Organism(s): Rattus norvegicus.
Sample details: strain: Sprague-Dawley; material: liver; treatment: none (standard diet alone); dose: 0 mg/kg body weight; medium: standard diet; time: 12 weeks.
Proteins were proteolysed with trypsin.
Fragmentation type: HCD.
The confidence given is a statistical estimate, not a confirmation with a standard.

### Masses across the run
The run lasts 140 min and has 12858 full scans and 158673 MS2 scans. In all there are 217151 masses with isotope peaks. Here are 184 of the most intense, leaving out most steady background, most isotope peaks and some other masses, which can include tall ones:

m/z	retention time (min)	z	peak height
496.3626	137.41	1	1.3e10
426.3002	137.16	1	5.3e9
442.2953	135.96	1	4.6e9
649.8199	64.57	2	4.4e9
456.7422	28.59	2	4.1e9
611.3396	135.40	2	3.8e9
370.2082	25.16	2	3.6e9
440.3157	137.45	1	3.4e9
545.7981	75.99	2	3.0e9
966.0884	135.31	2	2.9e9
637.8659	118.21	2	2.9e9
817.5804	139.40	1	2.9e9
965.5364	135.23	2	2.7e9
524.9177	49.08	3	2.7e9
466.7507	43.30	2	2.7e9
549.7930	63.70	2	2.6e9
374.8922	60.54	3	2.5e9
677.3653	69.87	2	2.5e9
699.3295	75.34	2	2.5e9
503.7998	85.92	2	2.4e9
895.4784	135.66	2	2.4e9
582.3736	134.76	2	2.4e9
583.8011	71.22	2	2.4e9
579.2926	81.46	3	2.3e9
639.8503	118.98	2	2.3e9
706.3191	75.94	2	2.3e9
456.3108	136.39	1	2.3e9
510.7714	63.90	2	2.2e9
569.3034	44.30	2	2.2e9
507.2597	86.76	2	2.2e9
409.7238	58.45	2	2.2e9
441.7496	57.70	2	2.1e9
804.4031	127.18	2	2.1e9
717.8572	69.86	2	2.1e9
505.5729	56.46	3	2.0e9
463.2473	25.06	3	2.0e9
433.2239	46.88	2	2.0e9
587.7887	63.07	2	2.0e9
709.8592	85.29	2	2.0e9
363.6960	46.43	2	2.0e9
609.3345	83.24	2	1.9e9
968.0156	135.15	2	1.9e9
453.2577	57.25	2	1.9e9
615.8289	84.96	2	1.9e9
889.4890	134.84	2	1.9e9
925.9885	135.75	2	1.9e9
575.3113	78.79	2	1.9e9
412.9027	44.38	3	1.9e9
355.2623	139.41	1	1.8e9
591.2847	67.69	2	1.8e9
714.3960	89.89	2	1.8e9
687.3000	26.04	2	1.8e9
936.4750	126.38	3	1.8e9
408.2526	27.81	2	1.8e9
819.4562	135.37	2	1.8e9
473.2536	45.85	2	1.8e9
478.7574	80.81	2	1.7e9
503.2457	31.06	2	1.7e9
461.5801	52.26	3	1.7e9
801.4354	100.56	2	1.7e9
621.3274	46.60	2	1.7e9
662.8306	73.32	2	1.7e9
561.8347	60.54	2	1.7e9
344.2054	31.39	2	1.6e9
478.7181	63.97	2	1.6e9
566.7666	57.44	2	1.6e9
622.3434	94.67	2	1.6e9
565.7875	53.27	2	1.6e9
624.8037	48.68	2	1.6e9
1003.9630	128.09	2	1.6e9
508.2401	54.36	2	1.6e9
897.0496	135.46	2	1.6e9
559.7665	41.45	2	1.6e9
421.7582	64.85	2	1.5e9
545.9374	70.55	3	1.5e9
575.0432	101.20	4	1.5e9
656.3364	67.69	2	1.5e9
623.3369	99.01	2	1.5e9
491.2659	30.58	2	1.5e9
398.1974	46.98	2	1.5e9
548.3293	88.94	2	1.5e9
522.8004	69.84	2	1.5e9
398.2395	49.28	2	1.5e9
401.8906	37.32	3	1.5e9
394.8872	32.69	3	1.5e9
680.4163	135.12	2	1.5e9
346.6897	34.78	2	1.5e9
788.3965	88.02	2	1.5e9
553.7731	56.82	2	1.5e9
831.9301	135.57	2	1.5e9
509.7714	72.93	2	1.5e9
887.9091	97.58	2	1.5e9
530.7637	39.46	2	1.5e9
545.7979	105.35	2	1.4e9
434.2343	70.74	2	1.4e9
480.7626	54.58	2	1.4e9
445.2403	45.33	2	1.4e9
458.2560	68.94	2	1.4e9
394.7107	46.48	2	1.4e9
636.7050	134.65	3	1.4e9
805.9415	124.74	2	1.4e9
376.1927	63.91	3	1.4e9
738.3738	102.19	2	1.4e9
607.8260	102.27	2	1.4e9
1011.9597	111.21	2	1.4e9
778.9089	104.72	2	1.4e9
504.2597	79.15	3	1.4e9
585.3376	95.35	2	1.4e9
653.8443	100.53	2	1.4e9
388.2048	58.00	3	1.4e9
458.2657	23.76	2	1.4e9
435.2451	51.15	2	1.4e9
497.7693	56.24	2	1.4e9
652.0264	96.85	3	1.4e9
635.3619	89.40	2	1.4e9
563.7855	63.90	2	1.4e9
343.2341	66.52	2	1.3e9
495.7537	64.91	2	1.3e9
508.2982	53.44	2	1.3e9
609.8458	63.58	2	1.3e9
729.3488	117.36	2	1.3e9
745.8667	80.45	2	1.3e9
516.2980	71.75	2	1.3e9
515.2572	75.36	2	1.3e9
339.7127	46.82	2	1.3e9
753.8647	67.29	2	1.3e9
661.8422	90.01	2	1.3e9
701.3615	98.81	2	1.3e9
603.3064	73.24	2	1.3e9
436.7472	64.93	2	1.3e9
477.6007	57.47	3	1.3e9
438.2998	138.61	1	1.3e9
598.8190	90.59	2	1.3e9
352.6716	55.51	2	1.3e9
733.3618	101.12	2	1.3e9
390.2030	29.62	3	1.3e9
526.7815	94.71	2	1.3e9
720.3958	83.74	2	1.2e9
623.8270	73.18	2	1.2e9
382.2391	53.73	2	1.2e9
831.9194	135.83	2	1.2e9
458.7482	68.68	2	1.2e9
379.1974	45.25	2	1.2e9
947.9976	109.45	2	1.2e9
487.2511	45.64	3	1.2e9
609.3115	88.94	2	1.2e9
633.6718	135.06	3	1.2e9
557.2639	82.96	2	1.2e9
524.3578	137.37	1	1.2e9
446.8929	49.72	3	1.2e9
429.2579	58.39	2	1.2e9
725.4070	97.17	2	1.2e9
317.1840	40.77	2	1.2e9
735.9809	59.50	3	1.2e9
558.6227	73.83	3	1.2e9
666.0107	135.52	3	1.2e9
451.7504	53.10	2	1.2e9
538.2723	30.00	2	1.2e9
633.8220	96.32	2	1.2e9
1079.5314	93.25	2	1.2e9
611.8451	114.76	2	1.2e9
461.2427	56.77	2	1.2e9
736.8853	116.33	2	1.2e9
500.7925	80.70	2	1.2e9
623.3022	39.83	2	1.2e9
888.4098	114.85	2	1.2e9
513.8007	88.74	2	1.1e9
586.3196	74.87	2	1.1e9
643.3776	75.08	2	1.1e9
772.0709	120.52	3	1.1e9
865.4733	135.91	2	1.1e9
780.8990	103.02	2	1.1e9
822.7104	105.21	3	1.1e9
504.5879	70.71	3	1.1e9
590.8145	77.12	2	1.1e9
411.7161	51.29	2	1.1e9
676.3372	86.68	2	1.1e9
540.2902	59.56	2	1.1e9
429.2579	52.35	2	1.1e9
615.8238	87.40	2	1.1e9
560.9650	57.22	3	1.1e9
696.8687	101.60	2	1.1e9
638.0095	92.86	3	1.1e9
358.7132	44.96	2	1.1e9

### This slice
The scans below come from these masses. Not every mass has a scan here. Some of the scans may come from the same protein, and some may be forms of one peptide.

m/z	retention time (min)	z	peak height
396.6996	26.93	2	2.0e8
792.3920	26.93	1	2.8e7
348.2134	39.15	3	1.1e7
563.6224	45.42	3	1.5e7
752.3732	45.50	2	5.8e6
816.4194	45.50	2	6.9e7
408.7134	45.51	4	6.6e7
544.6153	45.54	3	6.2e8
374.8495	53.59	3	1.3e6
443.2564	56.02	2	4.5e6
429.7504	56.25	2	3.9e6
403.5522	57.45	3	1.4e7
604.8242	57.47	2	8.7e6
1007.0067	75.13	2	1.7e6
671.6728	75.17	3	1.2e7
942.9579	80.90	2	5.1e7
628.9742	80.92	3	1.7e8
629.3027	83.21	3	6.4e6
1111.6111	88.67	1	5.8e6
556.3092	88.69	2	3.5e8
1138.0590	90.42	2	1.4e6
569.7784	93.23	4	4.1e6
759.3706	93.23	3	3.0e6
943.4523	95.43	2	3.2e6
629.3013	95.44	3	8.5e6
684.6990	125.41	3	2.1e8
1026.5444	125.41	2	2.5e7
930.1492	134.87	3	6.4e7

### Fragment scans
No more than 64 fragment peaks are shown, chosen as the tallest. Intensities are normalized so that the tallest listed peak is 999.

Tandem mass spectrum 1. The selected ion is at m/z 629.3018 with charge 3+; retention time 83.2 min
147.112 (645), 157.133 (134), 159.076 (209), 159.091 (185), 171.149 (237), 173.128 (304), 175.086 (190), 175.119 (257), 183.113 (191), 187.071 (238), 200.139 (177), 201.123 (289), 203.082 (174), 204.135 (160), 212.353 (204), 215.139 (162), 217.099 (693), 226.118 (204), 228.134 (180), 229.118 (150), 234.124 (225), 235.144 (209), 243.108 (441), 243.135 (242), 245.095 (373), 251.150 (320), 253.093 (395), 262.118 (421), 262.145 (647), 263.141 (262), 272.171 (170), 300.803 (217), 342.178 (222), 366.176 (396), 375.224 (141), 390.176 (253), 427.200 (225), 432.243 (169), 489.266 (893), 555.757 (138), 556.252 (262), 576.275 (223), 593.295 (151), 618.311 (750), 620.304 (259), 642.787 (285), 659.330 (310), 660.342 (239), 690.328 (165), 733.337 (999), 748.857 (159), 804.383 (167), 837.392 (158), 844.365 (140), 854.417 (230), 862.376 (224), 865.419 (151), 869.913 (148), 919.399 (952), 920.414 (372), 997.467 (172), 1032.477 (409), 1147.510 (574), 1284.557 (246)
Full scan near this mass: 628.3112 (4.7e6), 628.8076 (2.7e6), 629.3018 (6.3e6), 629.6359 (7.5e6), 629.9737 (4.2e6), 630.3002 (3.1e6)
Candidate: FNQVLHDIGEN[+0.9840]EGGIDK [99%]
Source protein: 1,4-alpha-glucan-branching enzyme (Gbe1, A6K4X8)
Fragment ions: {"733.34": "y7", "919.40": "y9", "489.27": "y5", "618.31": "y6", "147.11": "y1", "1147.51": "y11", "243.11": "NQ internal", "262.12": "b2", "1032.48": "y10", "366.18": "LHD internal", "253.09": "HD internal", "245.10": "b2-NH3", "251.15": "LH internal", "201.12": "DI-CO internal", "642.79": "y12^2", "390.18": "b3", "1284.56": "y12", "187.07": "GE internal", "854.42": "b7", "234.12": "a2", "862.38": "y8", "342.18": "NQV internal", "159.08": "GE-CO internal", "228.13": "QV internal", "200.14": "QV-CO internal", "432.24": "y4", "748.86": "y14^2", "837.39": "b7-NH3", "229.12": "DI internal", "869.91": "y16^2", "375.22": "y3", "844.37": "y8-H2O"}

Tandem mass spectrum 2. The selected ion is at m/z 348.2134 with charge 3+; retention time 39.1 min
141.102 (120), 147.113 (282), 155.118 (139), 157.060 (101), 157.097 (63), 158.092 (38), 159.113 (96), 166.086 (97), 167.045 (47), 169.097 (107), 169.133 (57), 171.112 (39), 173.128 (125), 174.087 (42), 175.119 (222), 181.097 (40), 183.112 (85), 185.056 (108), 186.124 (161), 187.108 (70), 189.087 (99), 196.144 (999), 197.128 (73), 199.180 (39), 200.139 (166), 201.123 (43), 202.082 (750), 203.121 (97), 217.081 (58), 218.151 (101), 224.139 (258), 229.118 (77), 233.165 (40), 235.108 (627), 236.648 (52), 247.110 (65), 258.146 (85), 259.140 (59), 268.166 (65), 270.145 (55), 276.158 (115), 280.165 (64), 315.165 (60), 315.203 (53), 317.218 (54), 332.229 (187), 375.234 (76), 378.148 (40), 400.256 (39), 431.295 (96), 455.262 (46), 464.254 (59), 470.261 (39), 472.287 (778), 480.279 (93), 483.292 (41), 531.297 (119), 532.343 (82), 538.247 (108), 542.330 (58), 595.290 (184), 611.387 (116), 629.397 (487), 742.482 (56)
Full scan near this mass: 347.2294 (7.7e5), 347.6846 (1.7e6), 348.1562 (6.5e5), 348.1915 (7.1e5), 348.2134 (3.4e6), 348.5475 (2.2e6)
Candidate: VSNLPTVK[+57.0215]K [90%]
Source protein: Glutathione S-transferase alpha-3 (Gsta3, P04904) (or a close relative)
Fragment ions: {"472.29": "y8^2", "629.40": "y5", "147.11": "y1", "332.23": "y2", "611.39": "y5-H2O", "169.10": "b2-H2O", "159.11": "a2", "431.30": "y3", "532.34": "y4", "187.11": "b2", "315.17": "SNL internal", "742.48": "y6", "315.20": "y5^2", "483.29": "PTVK[+57.0215] internal"}

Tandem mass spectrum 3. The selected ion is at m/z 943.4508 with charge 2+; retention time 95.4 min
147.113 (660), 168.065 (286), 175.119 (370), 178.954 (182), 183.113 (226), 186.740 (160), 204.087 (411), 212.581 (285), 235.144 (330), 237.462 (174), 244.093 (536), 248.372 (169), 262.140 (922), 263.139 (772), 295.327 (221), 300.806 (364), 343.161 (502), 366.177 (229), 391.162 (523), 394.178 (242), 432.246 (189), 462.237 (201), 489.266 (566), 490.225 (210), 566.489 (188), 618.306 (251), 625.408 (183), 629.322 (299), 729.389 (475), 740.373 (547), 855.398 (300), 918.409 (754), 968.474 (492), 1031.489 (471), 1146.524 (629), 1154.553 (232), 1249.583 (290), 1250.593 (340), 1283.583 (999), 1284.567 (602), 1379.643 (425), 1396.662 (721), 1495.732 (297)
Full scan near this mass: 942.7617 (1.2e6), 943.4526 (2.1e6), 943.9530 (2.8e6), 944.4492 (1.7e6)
The same neutral mass as scan 1, in a different charge state, but 12 min later. A modification may sit on another residue here, which would move the fragments between the two sites. Recurring here: scan 1's y1, y4, y5 and y6.
Candidate: FN[+0.9840]QVLHDIGENEGGIDK [85%]; FNQ[+0.9840]VLHDIGENEGGIDK [10%]
The peaks do not settle the modification site.
Source protein: 1,4-alpha-glucan-branching enzyme (Gbe1, A6K4X8)
Fragment ions for the leading candidate: {"1283.58": "y12", "262.14": "y2", "918.41": "y9", "1396.66": "y13", "147.11": "y1", "1146.52": "y11", "489.27": "y5", "740.37": "b6", "244.09": "N[+0.9840]Q internal", "391.16": "b3", "343.16": "N[+0.9840]QV internal", "968.47": "b8", "1031.49": "y10", "1379.64": "b12-H2O", "1250.59": "b11-H2O", "855.40": "b7", "1495.73": "y14", "618.31": "y6", "1154.55": "b10", "366.18": "LHD internal", "490.23": "b4", "462.24": "a4", "432.25": "y4"}

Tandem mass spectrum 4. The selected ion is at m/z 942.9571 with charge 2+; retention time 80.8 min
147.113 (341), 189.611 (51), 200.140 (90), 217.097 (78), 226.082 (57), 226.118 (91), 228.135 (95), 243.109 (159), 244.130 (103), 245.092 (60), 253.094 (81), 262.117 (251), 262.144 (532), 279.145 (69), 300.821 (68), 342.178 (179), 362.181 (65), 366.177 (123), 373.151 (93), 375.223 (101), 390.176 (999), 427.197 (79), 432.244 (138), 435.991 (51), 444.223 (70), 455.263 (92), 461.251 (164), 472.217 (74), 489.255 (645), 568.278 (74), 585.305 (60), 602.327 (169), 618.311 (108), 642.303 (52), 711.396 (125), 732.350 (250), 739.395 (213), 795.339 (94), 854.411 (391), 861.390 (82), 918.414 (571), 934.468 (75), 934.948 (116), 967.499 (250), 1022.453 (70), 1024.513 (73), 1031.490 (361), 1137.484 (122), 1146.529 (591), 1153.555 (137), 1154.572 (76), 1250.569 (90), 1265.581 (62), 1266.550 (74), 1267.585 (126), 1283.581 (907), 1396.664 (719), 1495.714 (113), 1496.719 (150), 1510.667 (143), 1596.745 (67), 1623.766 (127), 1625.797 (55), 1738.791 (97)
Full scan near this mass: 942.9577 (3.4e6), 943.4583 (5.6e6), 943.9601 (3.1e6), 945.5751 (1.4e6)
Compared with scan 1, this peptide measures about 0.98 Da lighter. Shared peaks include that scan's b2, b3, b7, y1, y3, y4 and y6. Moved by the same mass: that scan's y7 to 732.35, y8 to 861.39, y9 to 918.41, y10 to 1031.49, y11 to 1146.53.
Candidate: FNQVLHDIGENEGGIDK [99%]
Source protein: 1,4-alpha-glucan-branching enzyme (Gbe1, A6K4X8)
Fragment ions: {"390.18": "b3", "1283.58": "y12", "1396.66": "b12", "489.26": "b4", "1146.53": "y11", "918.41": "y9", "262.14": "y2", "854.41": "b7", "1031.49": "y10", "147.11": "y1", "262.12": "b2", "732.35": "y7", "967.50": "b8", "739.40": "b6", "342.18": "NQV internal", "602.33": "b5", "461.25": "a4", "243.11": "NQ internal", "1496.72": "y14+i", "1510.67": "b14", "432.24": "y4", "1153.56": "b10", "1623.77": "b15", "1267.59": "b11", "366.18": "LHD internal", "1495.71": "y14", "618.31": "y6", "244.13": "y2-H2O", "375.22": "y3", "1738.79": "b16", "228.14": "QV internal", "373.15": "b3-NH3", "455.26": "NQVL internal", "1250.57": "b11-NH3", "200.14": "QV-CO internal", "861.39": "y8", "253.09": "HD internal", "472.22": "b4-NH3", "1266.55": "y12-NH3", "568.28": "b10-H2O^2", "1024.51": "b9", "362.18": "a3", "1265.58": "y12-H2O", "245.09": "b2-NH3", "585.31": "b5-NH3", "642.30": "y12^2"}

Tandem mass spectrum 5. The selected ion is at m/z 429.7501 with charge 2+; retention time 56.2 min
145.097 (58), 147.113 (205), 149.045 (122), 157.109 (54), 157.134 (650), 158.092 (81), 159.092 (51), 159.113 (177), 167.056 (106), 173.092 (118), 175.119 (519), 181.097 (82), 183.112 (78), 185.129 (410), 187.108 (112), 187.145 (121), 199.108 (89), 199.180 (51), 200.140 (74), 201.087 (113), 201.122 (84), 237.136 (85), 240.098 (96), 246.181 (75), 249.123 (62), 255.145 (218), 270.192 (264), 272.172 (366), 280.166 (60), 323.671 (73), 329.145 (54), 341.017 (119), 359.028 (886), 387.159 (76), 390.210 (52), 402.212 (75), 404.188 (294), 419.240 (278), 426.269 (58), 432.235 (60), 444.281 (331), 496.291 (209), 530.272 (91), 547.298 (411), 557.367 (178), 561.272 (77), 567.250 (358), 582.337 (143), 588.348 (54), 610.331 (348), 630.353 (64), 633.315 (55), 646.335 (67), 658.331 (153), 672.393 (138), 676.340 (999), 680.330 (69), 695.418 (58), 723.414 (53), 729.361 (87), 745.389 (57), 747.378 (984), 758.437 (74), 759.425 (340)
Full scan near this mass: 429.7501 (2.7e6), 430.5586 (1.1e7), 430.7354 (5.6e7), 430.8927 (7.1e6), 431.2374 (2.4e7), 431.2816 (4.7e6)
Candidate: VSN[+0.9840]LPTVK [90%]
Source protein: Glutathione S-transferase alpha-3 (Gsta3, P04904) (or a close relative)
Fragment ions: {"759.43": "y7", "444.28": "y4", "147.11": "y1", "557.37": "y5", "159.11": "a2", "672.39": "y6", "187.11": "b2", "246.18": "y2", "426.27": "y4-H2O"}

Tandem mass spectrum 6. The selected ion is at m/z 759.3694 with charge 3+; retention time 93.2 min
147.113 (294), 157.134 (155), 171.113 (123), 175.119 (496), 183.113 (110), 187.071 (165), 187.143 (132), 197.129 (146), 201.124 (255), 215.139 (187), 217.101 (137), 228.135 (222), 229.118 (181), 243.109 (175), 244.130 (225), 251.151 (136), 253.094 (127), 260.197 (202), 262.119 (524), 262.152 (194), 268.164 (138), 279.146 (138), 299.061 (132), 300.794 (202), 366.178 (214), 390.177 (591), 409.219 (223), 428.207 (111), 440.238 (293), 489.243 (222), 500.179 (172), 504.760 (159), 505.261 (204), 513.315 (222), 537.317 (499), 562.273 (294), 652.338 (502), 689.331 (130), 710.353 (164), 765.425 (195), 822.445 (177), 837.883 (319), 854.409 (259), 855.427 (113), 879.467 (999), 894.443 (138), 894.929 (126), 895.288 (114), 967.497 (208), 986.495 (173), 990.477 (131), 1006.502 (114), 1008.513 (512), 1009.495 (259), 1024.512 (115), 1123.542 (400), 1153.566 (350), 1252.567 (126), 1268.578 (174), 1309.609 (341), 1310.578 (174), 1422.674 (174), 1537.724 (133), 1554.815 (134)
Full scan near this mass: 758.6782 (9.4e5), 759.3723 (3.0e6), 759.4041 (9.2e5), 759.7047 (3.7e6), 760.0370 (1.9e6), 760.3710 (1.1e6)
Compared with scan 3, the neutral mass is about 390.20 Da heavier. Shifted by that mass: scan 3's y1 to 537.32 (y4 here), y2 to 652.34 (y5 here), y4 to 822.45 (y7 here), y5 to 879.47 (y8 here), y6 to 1008.51 (y9 here).
Candidate: FNQVLHDIGEN[+0.9840]EGGIDKFSR [99%]
Source protein: 1,4-alpha-glucan-branching enzyme (Gbe1, A6K4X8)
Fragment ions: {"879.47": "y8", "390.18": "b3", "262.12": "b2", "1008.51": "y9", "652.34": "y5", "537.32": "y4", "175.12": "y1", "1123.54": "y10", "1153.57": "b10", "1309.61": "y12", "837.88": "y15^2", "562.27": "y10^2", "440.24": "y8^2", "854.41": "b7", "201.12": "DI-CO internal", "244.13": "DK internal", "409.22": "y3", "228.14": "QV internal", "489.24": "b4", "366.18": "LHD internal", "967.50": "b8", "765.43": "y6", "262.15": "y2", "229.12": "DI internal", "822.45": "y7", "243.11": "NQ internal", "1268.58": "b11", "1422.67": "y13", "187.07": "GE internal", "504.76": "y9^2", "894.44": "y16^2", "251.15": "LH internal", "1537.72": "y14", "253.09": "HD internal", "1252.57": "y11", "171.11": "IG internal", "1024.51": "b9", "1006.50": "b9-H2O"}

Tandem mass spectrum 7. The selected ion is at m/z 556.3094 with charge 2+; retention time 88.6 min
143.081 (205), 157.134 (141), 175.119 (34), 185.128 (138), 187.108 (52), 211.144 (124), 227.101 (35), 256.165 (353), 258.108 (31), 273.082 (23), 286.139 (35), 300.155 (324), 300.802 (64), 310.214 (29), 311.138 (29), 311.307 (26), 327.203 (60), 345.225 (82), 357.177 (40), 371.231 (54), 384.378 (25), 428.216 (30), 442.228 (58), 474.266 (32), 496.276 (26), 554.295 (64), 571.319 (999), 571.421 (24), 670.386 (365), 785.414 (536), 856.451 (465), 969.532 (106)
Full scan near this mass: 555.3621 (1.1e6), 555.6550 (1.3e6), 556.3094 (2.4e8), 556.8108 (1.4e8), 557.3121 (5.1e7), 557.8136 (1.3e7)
Candidate: AALADVPELGR [99%]
Source protein: 1,4-alpha-glucan-branching enzyme (Gbe1, A6K4X8)
Fragment ions: {"571.32": "y5", "785.41": "y7", "856.45": "y8", "670.39": "y6", "256.17": "b3", "300.16": "LAD internal", "143.08": "b2", "157.13": "AL-CO internal", "185.13": "AL internal", "969.53": "y9", "345.23": "y3", "554.30": "y5-NH3", "327.20": "b4", "442.23": "b5", "227.10": "PE internal", "286.14": "ADV internal", "175.12": "y1", "474.27": "y4"}

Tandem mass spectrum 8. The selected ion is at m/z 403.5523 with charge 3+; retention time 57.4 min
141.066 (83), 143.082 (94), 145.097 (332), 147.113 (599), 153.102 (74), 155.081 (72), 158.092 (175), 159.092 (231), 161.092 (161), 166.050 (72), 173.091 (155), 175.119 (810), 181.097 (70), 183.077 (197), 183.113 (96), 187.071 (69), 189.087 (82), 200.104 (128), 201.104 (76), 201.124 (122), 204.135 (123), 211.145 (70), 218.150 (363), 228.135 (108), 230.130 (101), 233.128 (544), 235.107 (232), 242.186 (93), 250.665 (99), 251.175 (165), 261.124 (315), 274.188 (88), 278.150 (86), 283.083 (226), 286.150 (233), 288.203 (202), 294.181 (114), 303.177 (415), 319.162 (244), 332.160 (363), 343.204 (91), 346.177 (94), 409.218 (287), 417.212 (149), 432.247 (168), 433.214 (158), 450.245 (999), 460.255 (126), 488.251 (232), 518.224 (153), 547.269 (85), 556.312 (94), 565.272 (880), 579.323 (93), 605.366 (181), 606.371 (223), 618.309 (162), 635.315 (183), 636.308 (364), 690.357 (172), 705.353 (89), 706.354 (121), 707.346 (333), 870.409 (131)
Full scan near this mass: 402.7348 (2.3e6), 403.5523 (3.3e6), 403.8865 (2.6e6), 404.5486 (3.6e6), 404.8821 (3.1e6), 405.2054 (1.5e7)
Candidate: LKPYAADFQR [99%]
Source protein: 1,4-alpha-glucan-branching enzyme (Gbe1, A6K4X8)
Fragment ions: {"450.25": "y3", "565.27": "y4", "175.12": "y1", "303.18": "y2", "636.31": "y5", "332.16": "PYA internal", "707.35": "y6", "286.15": "y2-NH3", "158.09": "y1-NH3", "518.22": "PYAAD internal", "870.41": "y7", "460.26": "KPYA internal", "556.31": "b5-NH3", "242.19": "b2"}

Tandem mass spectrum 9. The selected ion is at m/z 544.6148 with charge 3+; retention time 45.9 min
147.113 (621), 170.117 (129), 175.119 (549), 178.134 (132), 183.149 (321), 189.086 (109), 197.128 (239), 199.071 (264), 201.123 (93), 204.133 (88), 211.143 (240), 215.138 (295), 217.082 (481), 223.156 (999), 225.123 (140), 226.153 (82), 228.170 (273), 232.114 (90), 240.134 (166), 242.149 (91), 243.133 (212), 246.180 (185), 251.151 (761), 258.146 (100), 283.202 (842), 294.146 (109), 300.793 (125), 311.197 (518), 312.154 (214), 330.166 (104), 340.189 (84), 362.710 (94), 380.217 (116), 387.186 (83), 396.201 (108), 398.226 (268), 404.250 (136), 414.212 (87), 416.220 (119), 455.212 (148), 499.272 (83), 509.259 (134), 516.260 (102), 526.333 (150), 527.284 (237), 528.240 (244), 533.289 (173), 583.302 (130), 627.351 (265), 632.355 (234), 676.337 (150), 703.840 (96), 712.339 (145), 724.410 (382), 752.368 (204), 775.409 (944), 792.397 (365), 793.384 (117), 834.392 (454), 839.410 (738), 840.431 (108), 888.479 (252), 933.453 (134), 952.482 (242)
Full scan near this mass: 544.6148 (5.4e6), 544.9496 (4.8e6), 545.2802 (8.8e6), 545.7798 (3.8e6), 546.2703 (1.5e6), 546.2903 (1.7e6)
Candidate: KPLEDEKC[+57.0215]VESAVK [99%]
Source protein: Glutathione S-transferase alpha-3 (Gsta3, P04904)
Fragment ions: {"147.11": "y1", "792.40": "y7", "228.17": "y2-H2O", "632.36": "y6", "752.37": "y13^2", "246.18": "y2", "533.29": "y5", "712.34": "b6", "404.25": "y4", "583.30": "b5", "840.43": "b7", "516.26": "y5-NH3", "258.15": "y5-H2O^2", "703.84": "y12^2", "226.15": "b2"}
Probable second peptide in the scan: HIYLM[+15.9949]PSGR, charge 2, m/z 545.28; its peaks: y1 175.12, b2 251.15, b3 414.21, y4 416.22, y6 676.34, y8 952.48

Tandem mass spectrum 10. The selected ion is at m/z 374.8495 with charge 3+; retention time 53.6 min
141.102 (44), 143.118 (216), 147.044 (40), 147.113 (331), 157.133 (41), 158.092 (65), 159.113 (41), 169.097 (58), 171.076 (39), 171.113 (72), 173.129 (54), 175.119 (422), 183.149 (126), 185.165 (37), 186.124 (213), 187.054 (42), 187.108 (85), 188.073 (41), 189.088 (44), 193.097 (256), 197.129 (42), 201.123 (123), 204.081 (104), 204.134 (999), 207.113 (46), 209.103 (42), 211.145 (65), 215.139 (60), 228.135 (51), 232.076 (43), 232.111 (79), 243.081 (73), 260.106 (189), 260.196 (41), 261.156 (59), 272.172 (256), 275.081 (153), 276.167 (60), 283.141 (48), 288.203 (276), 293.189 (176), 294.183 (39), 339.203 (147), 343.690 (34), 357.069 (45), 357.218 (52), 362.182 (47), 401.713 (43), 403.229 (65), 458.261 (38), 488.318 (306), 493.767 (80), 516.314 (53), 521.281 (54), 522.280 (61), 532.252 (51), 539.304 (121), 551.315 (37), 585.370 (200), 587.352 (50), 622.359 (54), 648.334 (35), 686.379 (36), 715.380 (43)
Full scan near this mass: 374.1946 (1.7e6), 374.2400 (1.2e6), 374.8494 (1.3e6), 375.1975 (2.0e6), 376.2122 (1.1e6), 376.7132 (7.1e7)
Candidate: GYESFGIH[+57.0215]R [35%]
Source protein: 1,4-alpha-glucan-branching enzyme (Gbe1, A6K4X8), if the peptide is right
Fragment ions: {"175.12": "y1", "193.10": "a2", "539.30": "y4", "158.09": "y1-NH3", "522.28": "y4-NH3", "686.38": "y5", "343.69": "y5^2"}

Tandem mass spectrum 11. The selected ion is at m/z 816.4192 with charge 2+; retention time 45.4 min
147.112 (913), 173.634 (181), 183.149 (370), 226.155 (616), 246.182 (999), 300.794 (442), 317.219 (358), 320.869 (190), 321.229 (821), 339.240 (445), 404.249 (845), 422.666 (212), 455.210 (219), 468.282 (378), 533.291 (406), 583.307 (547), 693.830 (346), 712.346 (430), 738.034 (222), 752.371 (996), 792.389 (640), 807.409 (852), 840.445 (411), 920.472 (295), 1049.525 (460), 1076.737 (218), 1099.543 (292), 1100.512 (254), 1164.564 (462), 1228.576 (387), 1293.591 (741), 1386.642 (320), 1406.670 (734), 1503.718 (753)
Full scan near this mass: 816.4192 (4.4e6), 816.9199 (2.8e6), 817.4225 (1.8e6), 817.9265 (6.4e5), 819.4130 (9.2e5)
Same neutral mass as scan 9, at another charge and at about the same time. Shared peaks include scan 9's b6, b7, y1, y2, y4, y5, y7 and y13^2.
Candidate: KPLEDEKC[+57.0215]VESAVK [99%]
Source protein: Glutathione S-transferase alpha-3 (Gsta3, P04904)
Fragment ions: {"246.18": "y2", "752.37": "y13^2", "147.11": "y1", "807.41": "p-H2O^2", "404.25": "y4", "321.23": "b3-H2O", "1503.72": "y13", "1293.59": "y11", "1406.67": "y12", "792.39": "y7", "226.16": "b2", "583.31": "b5", "1164.56": "y10", "1049.53": "y9", "339.24": "b3", "712.35": "b6", "840.45": "b7", "533.29": "y5", "1228.58": "b10", "468.28": "b4", "317.22": "y3", "693.83": "b12^2", "1386.64": "b12", "920.47": "y8", "1099.54": "b9", "455.21": "PLED internal"}

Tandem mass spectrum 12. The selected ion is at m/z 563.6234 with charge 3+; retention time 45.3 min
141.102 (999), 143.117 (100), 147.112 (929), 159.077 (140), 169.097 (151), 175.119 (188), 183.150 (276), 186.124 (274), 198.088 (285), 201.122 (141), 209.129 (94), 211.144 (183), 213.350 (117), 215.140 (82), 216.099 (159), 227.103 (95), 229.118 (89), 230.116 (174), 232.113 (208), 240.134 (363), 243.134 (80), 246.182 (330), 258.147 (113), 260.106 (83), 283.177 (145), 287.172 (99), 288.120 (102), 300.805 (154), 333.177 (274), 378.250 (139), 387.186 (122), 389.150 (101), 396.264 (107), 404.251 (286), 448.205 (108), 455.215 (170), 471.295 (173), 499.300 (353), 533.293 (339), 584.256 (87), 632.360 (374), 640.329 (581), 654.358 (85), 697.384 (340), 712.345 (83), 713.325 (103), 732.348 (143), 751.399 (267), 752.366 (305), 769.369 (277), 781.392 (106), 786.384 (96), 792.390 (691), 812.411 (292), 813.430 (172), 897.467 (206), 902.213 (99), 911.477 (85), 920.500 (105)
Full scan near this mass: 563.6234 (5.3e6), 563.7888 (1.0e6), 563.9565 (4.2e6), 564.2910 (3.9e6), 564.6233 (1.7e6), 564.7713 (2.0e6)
Candidate: K[+57.0215]PLEDEKC[+57.0215]VESAVK [45%]; [+57.0215]-KPLEDEKC[+57.0215]VESAVK [45%]
The peaks do not settle the modification site.
Source protein: Glutathione S-transferase alpha-3 (Gsta3, P04904)
Fragment ions for the leading candidate: {"147.11": "y1", "792.39": "y7", "640.33": "b5", "632.36": "y6", "533.29": "y5", "246.18": "y2", "752.37": "y13^2", "404.25": "y4", "769.37": "b6", "897.47": "b7", "455.22": "PLED internal", "283.18": "b2", "378.25": "b3-H2O", "387.19": "VESA internal", "258.15": "y5-H2O^2", "396.26": "b3", "920.50": "y8", "288.12": "ESA internal", "389.15": "C[+57.0215]VE internal", "584.26": "PLEDE internal"}

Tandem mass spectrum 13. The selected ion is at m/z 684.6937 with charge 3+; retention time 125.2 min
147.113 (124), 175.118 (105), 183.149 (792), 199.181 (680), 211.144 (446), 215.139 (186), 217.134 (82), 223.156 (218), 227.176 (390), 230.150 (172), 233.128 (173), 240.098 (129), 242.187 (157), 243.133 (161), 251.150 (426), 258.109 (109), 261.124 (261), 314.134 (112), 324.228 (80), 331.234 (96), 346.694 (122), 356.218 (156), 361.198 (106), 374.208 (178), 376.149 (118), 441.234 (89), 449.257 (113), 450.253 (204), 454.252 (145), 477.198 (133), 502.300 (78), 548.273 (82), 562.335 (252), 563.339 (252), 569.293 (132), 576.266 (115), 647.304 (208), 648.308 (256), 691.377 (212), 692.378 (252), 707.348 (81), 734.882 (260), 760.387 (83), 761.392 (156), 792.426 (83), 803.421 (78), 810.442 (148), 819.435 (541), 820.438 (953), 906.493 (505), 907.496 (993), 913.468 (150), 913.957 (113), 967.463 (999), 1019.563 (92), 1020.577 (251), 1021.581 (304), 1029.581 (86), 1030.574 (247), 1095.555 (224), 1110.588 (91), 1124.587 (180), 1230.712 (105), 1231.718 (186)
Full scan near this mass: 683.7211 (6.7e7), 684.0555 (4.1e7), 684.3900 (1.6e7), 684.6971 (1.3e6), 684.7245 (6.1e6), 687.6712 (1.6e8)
Candidate: LLEIDPYLKPYAADFQR [90%]
Source protein: 1,4-alpha-glucan-branching enzyme (Gbe1, A6K4X8)
Fragment ions: {"967.46": "y8", "199.18": "a2", "227.18": "b2", "734.88": "y12^2", "1095.56": "y9", "374.21": "PYL internal", "356.22": "b3", "913.47": "y15^2", "376.15": "DPY internal", "258.11": "AAD internal", "175.12": "y1", "707.35": "y6", "502.30": "PYLK internal"}

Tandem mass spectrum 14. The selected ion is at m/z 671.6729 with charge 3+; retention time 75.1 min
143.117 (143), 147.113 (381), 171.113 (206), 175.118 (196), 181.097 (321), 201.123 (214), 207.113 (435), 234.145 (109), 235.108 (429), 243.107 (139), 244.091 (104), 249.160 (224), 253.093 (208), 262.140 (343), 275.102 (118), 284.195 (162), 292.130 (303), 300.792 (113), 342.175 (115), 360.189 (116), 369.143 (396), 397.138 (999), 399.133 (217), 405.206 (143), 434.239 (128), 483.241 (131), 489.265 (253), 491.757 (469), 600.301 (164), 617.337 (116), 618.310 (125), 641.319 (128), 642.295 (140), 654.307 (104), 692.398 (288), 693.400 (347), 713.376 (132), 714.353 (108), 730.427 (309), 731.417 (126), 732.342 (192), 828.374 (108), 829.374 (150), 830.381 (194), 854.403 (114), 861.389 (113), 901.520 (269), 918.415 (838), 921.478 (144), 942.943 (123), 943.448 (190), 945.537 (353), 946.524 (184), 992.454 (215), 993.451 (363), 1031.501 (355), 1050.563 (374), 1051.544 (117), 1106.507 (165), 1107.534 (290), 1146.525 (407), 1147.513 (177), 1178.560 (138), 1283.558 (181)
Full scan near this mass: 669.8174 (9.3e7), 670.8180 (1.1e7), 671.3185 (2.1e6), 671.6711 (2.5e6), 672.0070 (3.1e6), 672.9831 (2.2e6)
Compared with scan 4, the neutral mass is about 128.10 Da heavier. The peaks in common include that scan's y2, y6, y7, y8, y9, y10, y11 and y12^2. Moved by the same mass: that scan's b4 to 617.34 (b5 here), b5 to 730.43 (b6 here).
Candidate: KFNQVLHDIGENEGGIDK [99%]
Source protein: 1,4-alpha-glucan-branching enzyme (Gbe1, A6K4X8)
Fragment ions: {"918.42": "y9", "491.76": "b8^2", "1146.53": "y11", "147.11": "y1", "1031.50": "y10", "262.14": "y2", "730.43": "b6", "489.27": "y5", "732.34": "y7", "943.45": "y17^2+i", "600.30": "y6-H2O", "642.30": "y12^2", "483.24": "b8-NH3^2", "434.24": "b7^2", "618.31": "y6", "942.94": "y17^2", "617.34": "b5", "342.18": "NQV internal", "861.39": "y8", "714.35": "y7-H2O", "244.09": "EGG internal"}

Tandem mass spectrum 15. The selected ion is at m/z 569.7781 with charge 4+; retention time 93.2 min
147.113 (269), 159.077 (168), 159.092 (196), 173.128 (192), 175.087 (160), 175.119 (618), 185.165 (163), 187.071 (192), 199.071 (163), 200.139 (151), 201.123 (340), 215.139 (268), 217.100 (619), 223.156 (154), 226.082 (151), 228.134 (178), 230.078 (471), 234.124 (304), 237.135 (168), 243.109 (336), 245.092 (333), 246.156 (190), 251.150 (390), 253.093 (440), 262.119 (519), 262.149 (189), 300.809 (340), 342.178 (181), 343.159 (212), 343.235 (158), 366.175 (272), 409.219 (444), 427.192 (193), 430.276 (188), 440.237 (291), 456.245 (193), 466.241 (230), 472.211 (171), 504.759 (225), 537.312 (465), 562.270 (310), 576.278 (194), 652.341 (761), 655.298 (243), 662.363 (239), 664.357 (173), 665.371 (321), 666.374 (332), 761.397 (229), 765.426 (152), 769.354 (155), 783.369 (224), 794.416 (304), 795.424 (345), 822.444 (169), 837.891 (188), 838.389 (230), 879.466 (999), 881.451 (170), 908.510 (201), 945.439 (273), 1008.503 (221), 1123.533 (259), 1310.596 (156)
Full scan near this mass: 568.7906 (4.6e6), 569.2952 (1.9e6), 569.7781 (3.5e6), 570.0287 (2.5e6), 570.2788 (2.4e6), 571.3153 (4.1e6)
Same neutral mass as scan 6, in a different charge state and at about the same time. Shared peaks include that scan's y7, y8, y8^2, y9, y9^2, y10, y10^2 and y15^2.
Candidate: FNQVLHDIGEN[+0.9840]EGGIDKFSR [99%]
Source protein: 1,4-alpha-glucan-branching enzyme (Gbe1, A6K4X8)
Fragment ions: {"879.47": "y8", "652.34": "y5", "175.12": "y1", "262.12": "b2", "537.31": "y4", "409.22": "y3", "245.09": "b2-NH3", "562.27": "y10^2", "234.12": "a2", "440.24": "y8^2", "366.18": "LHD internal", "1123.53": "y10", "655.30": "y12^2", "838.39": "y15^2+i", "504.76": "y9^2", "1008.50": "y9", "343.16": "GGID internal", "262.15": "y2", "837.89": "y15^2", "342.18": "NQV internal", "228.13": "GGI internal", "472.21": "b4-NH3", "822.44": "y7", "769.35": "y14^2", "765.43": "y6"}

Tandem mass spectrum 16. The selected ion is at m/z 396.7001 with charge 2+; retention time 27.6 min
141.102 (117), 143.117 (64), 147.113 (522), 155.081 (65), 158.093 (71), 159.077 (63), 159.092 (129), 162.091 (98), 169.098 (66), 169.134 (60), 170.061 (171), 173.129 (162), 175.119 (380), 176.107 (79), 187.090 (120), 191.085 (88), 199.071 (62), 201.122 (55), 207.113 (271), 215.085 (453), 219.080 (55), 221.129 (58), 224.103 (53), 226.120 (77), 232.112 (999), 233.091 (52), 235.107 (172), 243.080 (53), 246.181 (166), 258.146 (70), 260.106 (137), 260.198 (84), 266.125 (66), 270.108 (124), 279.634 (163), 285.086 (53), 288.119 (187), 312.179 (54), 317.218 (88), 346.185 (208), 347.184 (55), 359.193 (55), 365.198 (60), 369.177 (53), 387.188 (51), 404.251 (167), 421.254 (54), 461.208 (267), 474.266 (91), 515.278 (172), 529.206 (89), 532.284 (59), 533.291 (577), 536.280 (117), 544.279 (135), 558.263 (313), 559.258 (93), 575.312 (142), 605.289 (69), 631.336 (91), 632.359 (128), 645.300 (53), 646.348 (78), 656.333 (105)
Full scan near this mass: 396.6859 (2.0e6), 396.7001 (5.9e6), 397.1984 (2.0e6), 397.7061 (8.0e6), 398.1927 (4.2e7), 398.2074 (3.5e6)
Against scan 9, the neutral mass is about 839.44 Da lighter. Recurring here: that scan's y1, y2, y4, y5 and y6.
Candidate: C[+57.0215]VESAVK [99%]
Source protein: Glutathione S-transferase alpha-3 (Gsta3, P04904)
Fragment ions: {"232.11": "a2", "533.29": "y5", "147.11": "y1", "288.12": "ESA internal", "515.28": "y5-H2O", "404.25": "y4", "246.18": "y2", "260.11": "b2", "632.36": "y6", "270.11": "ESA-H2O internal", "529.21": "b5-H2O", "317.22": "y3", "258.15": "y5-H2O^2", "387.19": "VESA internal"}

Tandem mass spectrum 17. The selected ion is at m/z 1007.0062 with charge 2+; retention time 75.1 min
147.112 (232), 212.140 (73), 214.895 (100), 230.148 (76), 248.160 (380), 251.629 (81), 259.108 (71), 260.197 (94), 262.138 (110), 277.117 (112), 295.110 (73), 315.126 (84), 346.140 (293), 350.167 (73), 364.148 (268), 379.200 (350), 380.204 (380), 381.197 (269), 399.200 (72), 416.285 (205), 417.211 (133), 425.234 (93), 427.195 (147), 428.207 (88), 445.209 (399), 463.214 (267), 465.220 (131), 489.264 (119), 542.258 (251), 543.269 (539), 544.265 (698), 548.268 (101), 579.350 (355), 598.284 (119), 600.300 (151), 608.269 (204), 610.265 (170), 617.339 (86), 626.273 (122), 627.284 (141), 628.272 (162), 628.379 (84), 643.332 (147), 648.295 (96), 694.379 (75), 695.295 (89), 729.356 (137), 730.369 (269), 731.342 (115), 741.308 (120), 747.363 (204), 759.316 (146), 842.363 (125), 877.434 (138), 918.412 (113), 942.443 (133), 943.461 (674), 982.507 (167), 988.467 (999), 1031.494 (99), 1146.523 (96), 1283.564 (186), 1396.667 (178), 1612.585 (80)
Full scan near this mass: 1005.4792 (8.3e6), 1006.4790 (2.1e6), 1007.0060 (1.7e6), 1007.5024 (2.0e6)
Same neutral mass as scan 14, in a different charge state and at about the same time. Recurring here: scan 14's b5, y1, y2, y5, y9, y10 and y11.
Candidate: KFNQVLHDIGENEGGIDK [90%]
Source protein: 1,4-alpha-glucan-branching enzyme (Gbe1, A6K4X8)
Fragment ions: {"147.11": "y1", "1396.67": "y13", "982.51": "b8", "600.30": "y6-H2O", "489.26": "y5", "918.41": "y9", "262.14": "y2", "1031.49": "y10", "1146.52": "y11", "617.34": "b5"}

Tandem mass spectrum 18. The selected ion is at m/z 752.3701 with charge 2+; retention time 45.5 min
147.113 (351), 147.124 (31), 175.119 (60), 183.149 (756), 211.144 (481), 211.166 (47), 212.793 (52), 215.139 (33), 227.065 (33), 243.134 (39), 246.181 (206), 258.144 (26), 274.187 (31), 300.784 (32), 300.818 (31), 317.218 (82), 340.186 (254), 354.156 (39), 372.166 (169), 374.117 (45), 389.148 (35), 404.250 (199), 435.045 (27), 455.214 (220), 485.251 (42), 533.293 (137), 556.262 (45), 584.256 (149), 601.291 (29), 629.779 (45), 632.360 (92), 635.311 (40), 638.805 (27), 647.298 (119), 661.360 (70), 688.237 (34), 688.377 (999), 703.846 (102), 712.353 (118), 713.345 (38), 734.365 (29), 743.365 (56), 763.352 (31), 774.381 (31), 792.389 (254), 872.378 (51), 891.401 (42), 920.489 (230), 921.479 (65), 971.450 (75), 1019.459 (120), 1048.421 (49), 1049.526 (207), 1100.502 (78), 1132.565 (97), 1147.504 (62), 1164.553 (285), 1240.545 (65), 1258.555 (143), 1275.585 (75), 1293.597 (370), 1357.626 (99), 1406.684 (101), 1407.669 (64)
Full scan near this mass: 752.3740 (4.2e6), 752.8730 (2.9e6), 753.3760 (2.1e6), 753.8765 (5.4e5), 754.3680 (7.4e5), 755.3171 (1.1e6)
Compared with scan 9, the neutral mass is about 128.10 Da lighter. Recurring here: that scan's y1, y2, y4, y5, y6, y7 and y12^2. Moved by the same mass: that scan's b5 to 455.21 (b4 here), b6 to 584.26 (b5 here).
Candidate: PLEDEKC[+57.0215]VESAVK [99%]
Source protein: Glutathione S-transferase alpha-3 (Gsta3, P04904)
Fragment ions: {"183.15": "a2", "211.14": "b2", "1293.60": "y11", "147.11": "y1", "1164.55": "y10", "340.19": "b3", "792.39": "y7", "920.49": "y8", "455.21": "b4", "1049.53": "y9", "246.18": "y2", "404.25": "y4", "584.26": "b5", "1258.56": "b11", "533.29": "y5", "647.30": "y11^2", "712.35": "b6", "703.85": "y12^2", "1406.68": "y12", "1357.63": "b12", "632.36": "y6", "317.22": "y3", "1100.50": "b9", "971.45": "b8", "1275.59": "y11-H2O", "1240.55": "b11-H2O", "743.37": "p-H2O^2", "872.38": "b7", "556.26": "a5", "629.78": "b11^2", "374.12": "EDE internal", "243.13": "LE internal", "389.15": "C[+57.0215]VE internal", "215.14": "LE-CO internal", "774.38": "y7-H2O", "258.14": "EK internal"}

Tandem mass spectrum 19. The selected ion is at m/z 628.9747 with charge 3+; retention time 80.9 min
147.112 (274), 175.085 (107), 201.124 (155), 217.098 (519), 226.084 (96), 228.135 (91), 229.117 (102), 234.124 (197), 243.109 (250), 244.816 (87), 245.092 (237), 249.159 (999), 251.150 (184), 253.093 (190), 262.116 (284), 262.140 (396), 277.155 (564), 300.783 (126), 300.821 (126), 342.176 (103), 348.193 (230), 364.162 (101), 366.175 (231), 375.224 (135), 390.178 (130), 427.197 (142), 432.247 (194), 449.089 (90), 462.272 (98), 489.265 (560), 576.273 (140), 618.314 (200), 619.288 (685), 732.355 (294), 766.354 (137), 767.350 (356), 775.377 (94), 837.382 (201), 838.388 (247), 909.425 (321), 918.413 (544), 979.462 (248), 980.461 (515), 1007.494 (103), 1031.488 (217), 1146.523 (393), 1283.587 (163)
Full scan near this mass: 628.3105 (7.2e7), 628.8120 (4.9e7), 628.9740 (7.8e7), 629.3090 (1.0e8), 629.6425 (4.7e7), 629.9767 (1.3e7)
The same neutral mass as scan 4, in a different charge state and at about the same time. The peaks in common include scan 4's y3, y4, y6, y7, y9, y10, y11 and y12.
Candidate: FNQVLHDIGENEGGIDK [99%]
Source protein: 1,4-alpha-glucan-branching enzyme (Gbe1, A6K4X8)
Fragment ions: {"489.27": "y5", "918.41": "y9", "262.14": "y2", "1146.52": "y11", "732.36": "y7", "262.12": "b2", "147.11": "y1", "245.09": "b2-NH3", "366.18": "LHD internal", "1031.49": "y10", "837.38": "b7-NH3", "618.31": "y6", "234.12": "a2", "432.25": "y4", "1283.59": "y12", "375.22": "y3", "390.18": "b3", "1007.49": "b9-NH3", "342.18": "NQV internal", "228.14": "GGI internal"}

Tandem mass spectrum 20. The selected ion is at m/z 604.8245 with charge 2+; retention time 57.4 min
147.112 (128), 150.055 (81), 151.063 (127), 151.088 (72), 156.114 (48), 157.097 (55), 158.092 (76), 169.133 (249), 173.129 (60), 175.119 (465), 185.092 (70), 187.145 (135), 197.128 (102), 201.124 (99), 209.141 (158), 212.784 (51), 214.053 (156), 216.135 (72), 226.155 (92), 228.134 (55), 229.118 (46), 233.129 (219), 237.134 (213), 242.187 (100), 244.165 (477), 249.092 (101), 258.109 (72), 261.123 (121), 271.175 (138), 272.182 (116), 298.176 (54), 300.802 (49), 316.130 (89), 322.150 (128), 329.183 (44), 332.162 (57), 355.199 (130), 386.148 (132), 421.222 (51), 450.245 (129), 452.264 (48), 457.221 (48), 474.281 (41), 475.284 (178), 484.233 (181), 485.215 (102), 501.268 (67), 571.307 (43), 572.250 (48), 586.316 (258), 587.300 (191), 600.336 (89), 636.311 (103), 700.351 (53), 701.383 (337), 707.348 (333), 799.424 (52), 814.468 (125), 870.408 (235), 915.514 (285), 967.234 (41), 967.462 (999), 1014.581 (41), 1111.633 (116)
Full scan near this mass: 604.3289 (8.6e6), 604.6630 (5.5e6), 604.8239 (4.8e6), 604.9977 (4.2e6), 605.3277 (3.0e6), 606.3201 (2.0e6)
The same neutral mass as scan 8, in a different charge state and at about the same time. Shared peaks include that scan's b2, y1, y3, y5, y6 and y7.
Candidate: LKPYAADFQR [99%]
Source protein: 1,4-alpha-glucan-branching enzyme (Gbe1, A6K4X8)
Fragment ions: {"967.46": "y8", "175.12": "y1", "707.35": "y6", "870.41": "y7", "484.23": "y8^2", "450.25": "y3", "636.31": "y5", "242.19": "b2", "158.09": "y1-NH3", "258.11": "AAD internal", "332.16": "PYA internal"}

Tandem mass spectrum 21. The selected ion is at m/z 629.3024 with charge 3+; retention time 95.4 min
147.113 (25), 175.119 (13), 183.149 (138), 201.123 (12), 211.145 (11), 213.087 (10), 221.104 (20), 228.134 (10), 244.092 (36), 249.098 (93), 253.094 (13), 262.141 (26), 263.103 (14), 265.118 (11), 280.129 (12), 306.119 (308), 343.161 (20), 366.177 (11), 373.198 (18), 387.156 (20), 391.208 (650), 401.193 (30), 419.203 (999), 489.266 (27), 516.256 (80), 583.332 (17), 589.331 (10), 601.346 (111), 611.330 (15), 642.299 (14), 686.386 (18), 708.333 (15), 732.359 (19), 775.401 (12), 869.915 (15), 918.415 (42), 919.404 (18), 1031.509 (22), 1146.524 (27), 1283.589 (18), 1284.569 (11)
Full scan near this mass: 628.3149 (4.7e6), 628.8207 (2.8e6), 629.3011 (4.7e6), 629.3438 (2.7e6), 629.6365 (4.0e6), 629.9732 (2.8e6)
The same neutral mass as scan 3, at another charge and at about the same time. Recurring here: scan 3's y1, y2, y5, y9, y10, y11 and y12.
Candidate: FN[+0.9840]QVLHDIGENEGGIDK [98%]
Source protein: 1,4-alpha-glucan-branching enzyme (Gbe1, A6K4X8)
Fragment ions: {"419.20": "b7-H2O^2", "516.26": "y10^2", "918.42": "y9", "244.09": "N[+0.9840]Q internal", "1146.52": "y11", "489.27": "y5", "262.14": "y2", "147.11": "y1", "1031.51": "y10", "343.16": "N[+0.9840]QV internal", "732.36": "y7", "1283.59": "y12", "869.92": "y16^2", "642.30": "y12^2", "263.10": "b2", "253.09": "HD internal", "366.18": "LHD internal", "228.13": "QV internal"}

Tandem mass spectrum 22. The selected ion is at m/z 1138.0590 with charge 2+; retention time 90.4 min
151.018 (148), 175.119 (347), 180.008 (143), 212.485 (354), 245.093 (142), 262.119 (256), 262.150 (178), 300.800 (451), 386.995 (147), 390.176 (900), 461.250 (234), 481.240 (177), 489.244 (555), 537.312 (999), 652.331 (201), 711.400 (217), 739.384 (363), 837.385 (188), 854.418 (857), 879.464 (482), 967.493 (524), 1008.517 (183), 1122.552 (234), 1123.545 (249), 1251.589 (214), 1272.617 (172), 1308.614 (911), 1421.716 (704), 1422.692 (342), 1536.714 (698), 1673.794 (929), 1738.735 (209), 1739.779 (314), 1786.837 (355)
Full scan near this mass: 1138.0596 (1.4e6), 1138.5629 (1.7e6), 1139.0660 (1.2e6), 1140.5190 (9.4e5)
Against scan 15, this peptide measures about 0.98 Da lighter. The peaks in common include that scan's b2, y1, y2, y4, y5, y8 and y9. Shifted by that mass, divided by the ion's charge: that scan's y10 to 1122.55, y15^2 to 837.39.
Candidate: FNQVLHDIGENEGGIDKFSR [99%]
Source protein: 1,4-alpha-glucan-branching enzyme (Gbe1, A6K4X8)
Fragment ions: {"537.31": "y4", "1673.79": "y15", "1308.61": "y12", "390.18": "b3", "854.42": "b7", "1421.72": "y13", "1536.71": "y14", "489.24": "b4", "967.49": "b8", "879.46": "y8", "739.38": "b6", "1786.84": "y16", "175.12": "y1", "262.12": "b2", "1123.55": "y10+i", "1122.55": "y10", "461.25": "a4", "1251.59": "y11", "652.33": "y5", "837.39": "y15^2", "1008.52": "y9", "262.15": "y2", "245.09": "b2-NH3"}

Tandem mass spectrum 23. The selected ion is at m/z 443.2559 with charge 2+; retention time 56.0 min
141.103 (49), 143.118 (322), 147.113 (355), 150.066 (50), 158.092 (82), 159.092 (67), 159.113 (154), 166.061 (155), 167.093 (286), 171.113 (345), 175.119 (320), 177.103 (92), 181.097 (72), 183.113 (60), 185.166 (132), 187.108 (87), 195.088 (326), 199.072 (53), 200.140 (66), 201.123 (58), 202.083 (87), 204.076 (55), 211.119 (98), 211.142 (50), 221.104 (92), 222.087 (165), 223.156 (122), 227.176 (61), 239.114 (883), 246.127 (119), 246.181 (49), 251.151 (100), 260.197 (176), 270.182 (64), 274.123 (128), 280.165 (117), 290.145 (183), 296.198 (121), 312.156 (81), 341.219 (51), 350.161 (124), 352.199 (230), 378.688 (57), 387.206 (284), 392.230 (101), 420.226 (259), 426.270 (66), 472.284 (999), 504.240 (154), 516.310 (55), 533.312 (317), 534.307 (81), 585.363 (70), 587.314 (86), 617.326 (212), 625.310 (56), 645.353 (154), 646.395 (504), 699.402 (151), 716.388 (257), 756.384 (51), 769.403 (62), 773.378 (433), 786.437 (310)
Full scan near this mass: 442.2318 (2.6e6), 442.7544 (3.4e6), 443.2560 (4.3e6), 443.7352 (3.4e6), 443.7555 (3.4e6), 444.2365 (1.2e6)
Against scan 5, this peptide measures about 27.01 Da heavier. Shared peaks include scan 5's b2, y1 and y2. Shifted by that mass: scan 5's y6 to 699.40, y7 to 786.44.
Candidate: VSNLPT[+27.9949]VK [85%]
Source protein: Glutathione S-transferase alpha-3 (Gsta3, P04904) (or a close relative)
Fragment ions: {"472.28": "y4", "147.11": "y1", "786.44": "y7", "159.11": "a2", "699.40": "y6", "187.11": "b2", "585.36": "y5", "769.40": "y7-NH3", "246.18": "y2"}
Probable second peptide in the scan: THLLC[+57.0215]LK, charge 2, m/z 442.75; its peaks: b2 239.11, y2 260.20, b3 352.20, y3 420.23, y4 533.31, b5 625.31, y5 646.40

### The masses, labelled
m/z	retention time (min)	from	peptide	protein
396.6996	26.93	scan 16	C[+57.0215]VESAVK	Gsta3
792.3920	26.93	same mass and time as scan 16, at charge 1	C[+57.0215]VESAVK	Gsta3
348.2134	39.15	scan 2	VSNLPTVK[+57.0215]K	Gsta3 (or a close relative)
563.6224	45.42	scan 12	K[+57.0215]PLEDEKC[+57.0215]VESAVK (site uncertain)	Gsta3
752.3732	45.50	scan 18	PLEDEKC[+57.0215]VESAVK	Gsta3
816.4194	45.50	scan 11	KPLEDEKC[+57.0215]VESAVK	Gsta3
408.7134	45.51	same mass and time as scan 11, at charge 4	KPLEDEKC[+57.0215]VESAVK	Gsta3
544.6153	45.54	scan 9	KPLEDEKC[+57.0215]VESAVK	Gsta3
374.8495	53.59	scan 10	GYESFGIH[+57.0215]R (only a guess)	Gbe1, if the peptide is right
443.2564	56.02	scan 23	VSNLPT[+27.9949]VK	Gsta3 (or a close relative)
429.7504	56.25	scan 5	VSN[+0.9840]LPTVK	Gsta3 (or a close relative)
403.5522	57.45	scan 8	LKPYAADFQR	Gbe1
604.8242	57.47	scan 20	LKPYAADFQR	Gbe1
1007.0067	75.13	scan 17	KFNQVLHDIGENEGGIDK	Gbe1
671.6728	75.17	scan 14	KFNQVLHDIGENEGGIDK	Gbe1
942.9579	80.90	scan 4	FNQVLHDIGENEGGIDK	Gbe1
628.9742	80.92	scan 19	FNQVLHDIGENEGGIDK	Gbe1
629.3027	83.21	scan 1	FNQVLHDIGEN[+0.9840]EGGIDK	Gbe1
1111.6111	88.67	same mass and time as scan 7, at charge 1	AALADVPELGR	Gbe1
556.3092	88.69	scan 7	AALADVPELGR	Gbe1
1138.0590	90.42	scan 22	FNQVLHDIGENEGGIDKFSR	Gbe1
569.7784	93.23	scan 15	FNQVLHDIGEN[+0.9840]EGGIDKFSR	Gbe1
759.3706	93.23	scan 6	FNQVLHDIGEN[+0.9840]EGGIDKFSR	Gbe1
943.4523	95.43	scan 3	FN[+0.9840]QVLHDIGENEGGIDK (site uncertain)	Gbe1
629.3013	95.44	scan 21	FN[+0.9840]QVLHDIGENEGGIDK	Gbe1
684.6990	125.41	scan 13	LLEIDPYLKPYAADFQR	Gbe1
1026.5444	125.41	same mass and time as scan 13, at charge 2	LLEIDPYLKPYAADFQR	Gbe1
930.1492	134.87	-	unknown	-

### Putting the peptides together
- Scans 1, 3, 4, 6, 7, 8, 13, 14, 15, 17, 19, 20, 21 and 22: 6 peptides of 1,4-alpha-glucan-branching enzyme (Gbe1, A6K4X8). These scans cover residues 20-47 and 51-71 of its 702 residues. Scan 10 may belong here too.
- Scans 2, 5, 9, 11, 12, 16, 18 and 23: 5 peptides of Glutathione S-transferase alpha-3 (Gsta3, P04904). These scans cover residues 188-196 and 205-218 of its 221 residues. 2 of the peptides could also come from a close relative.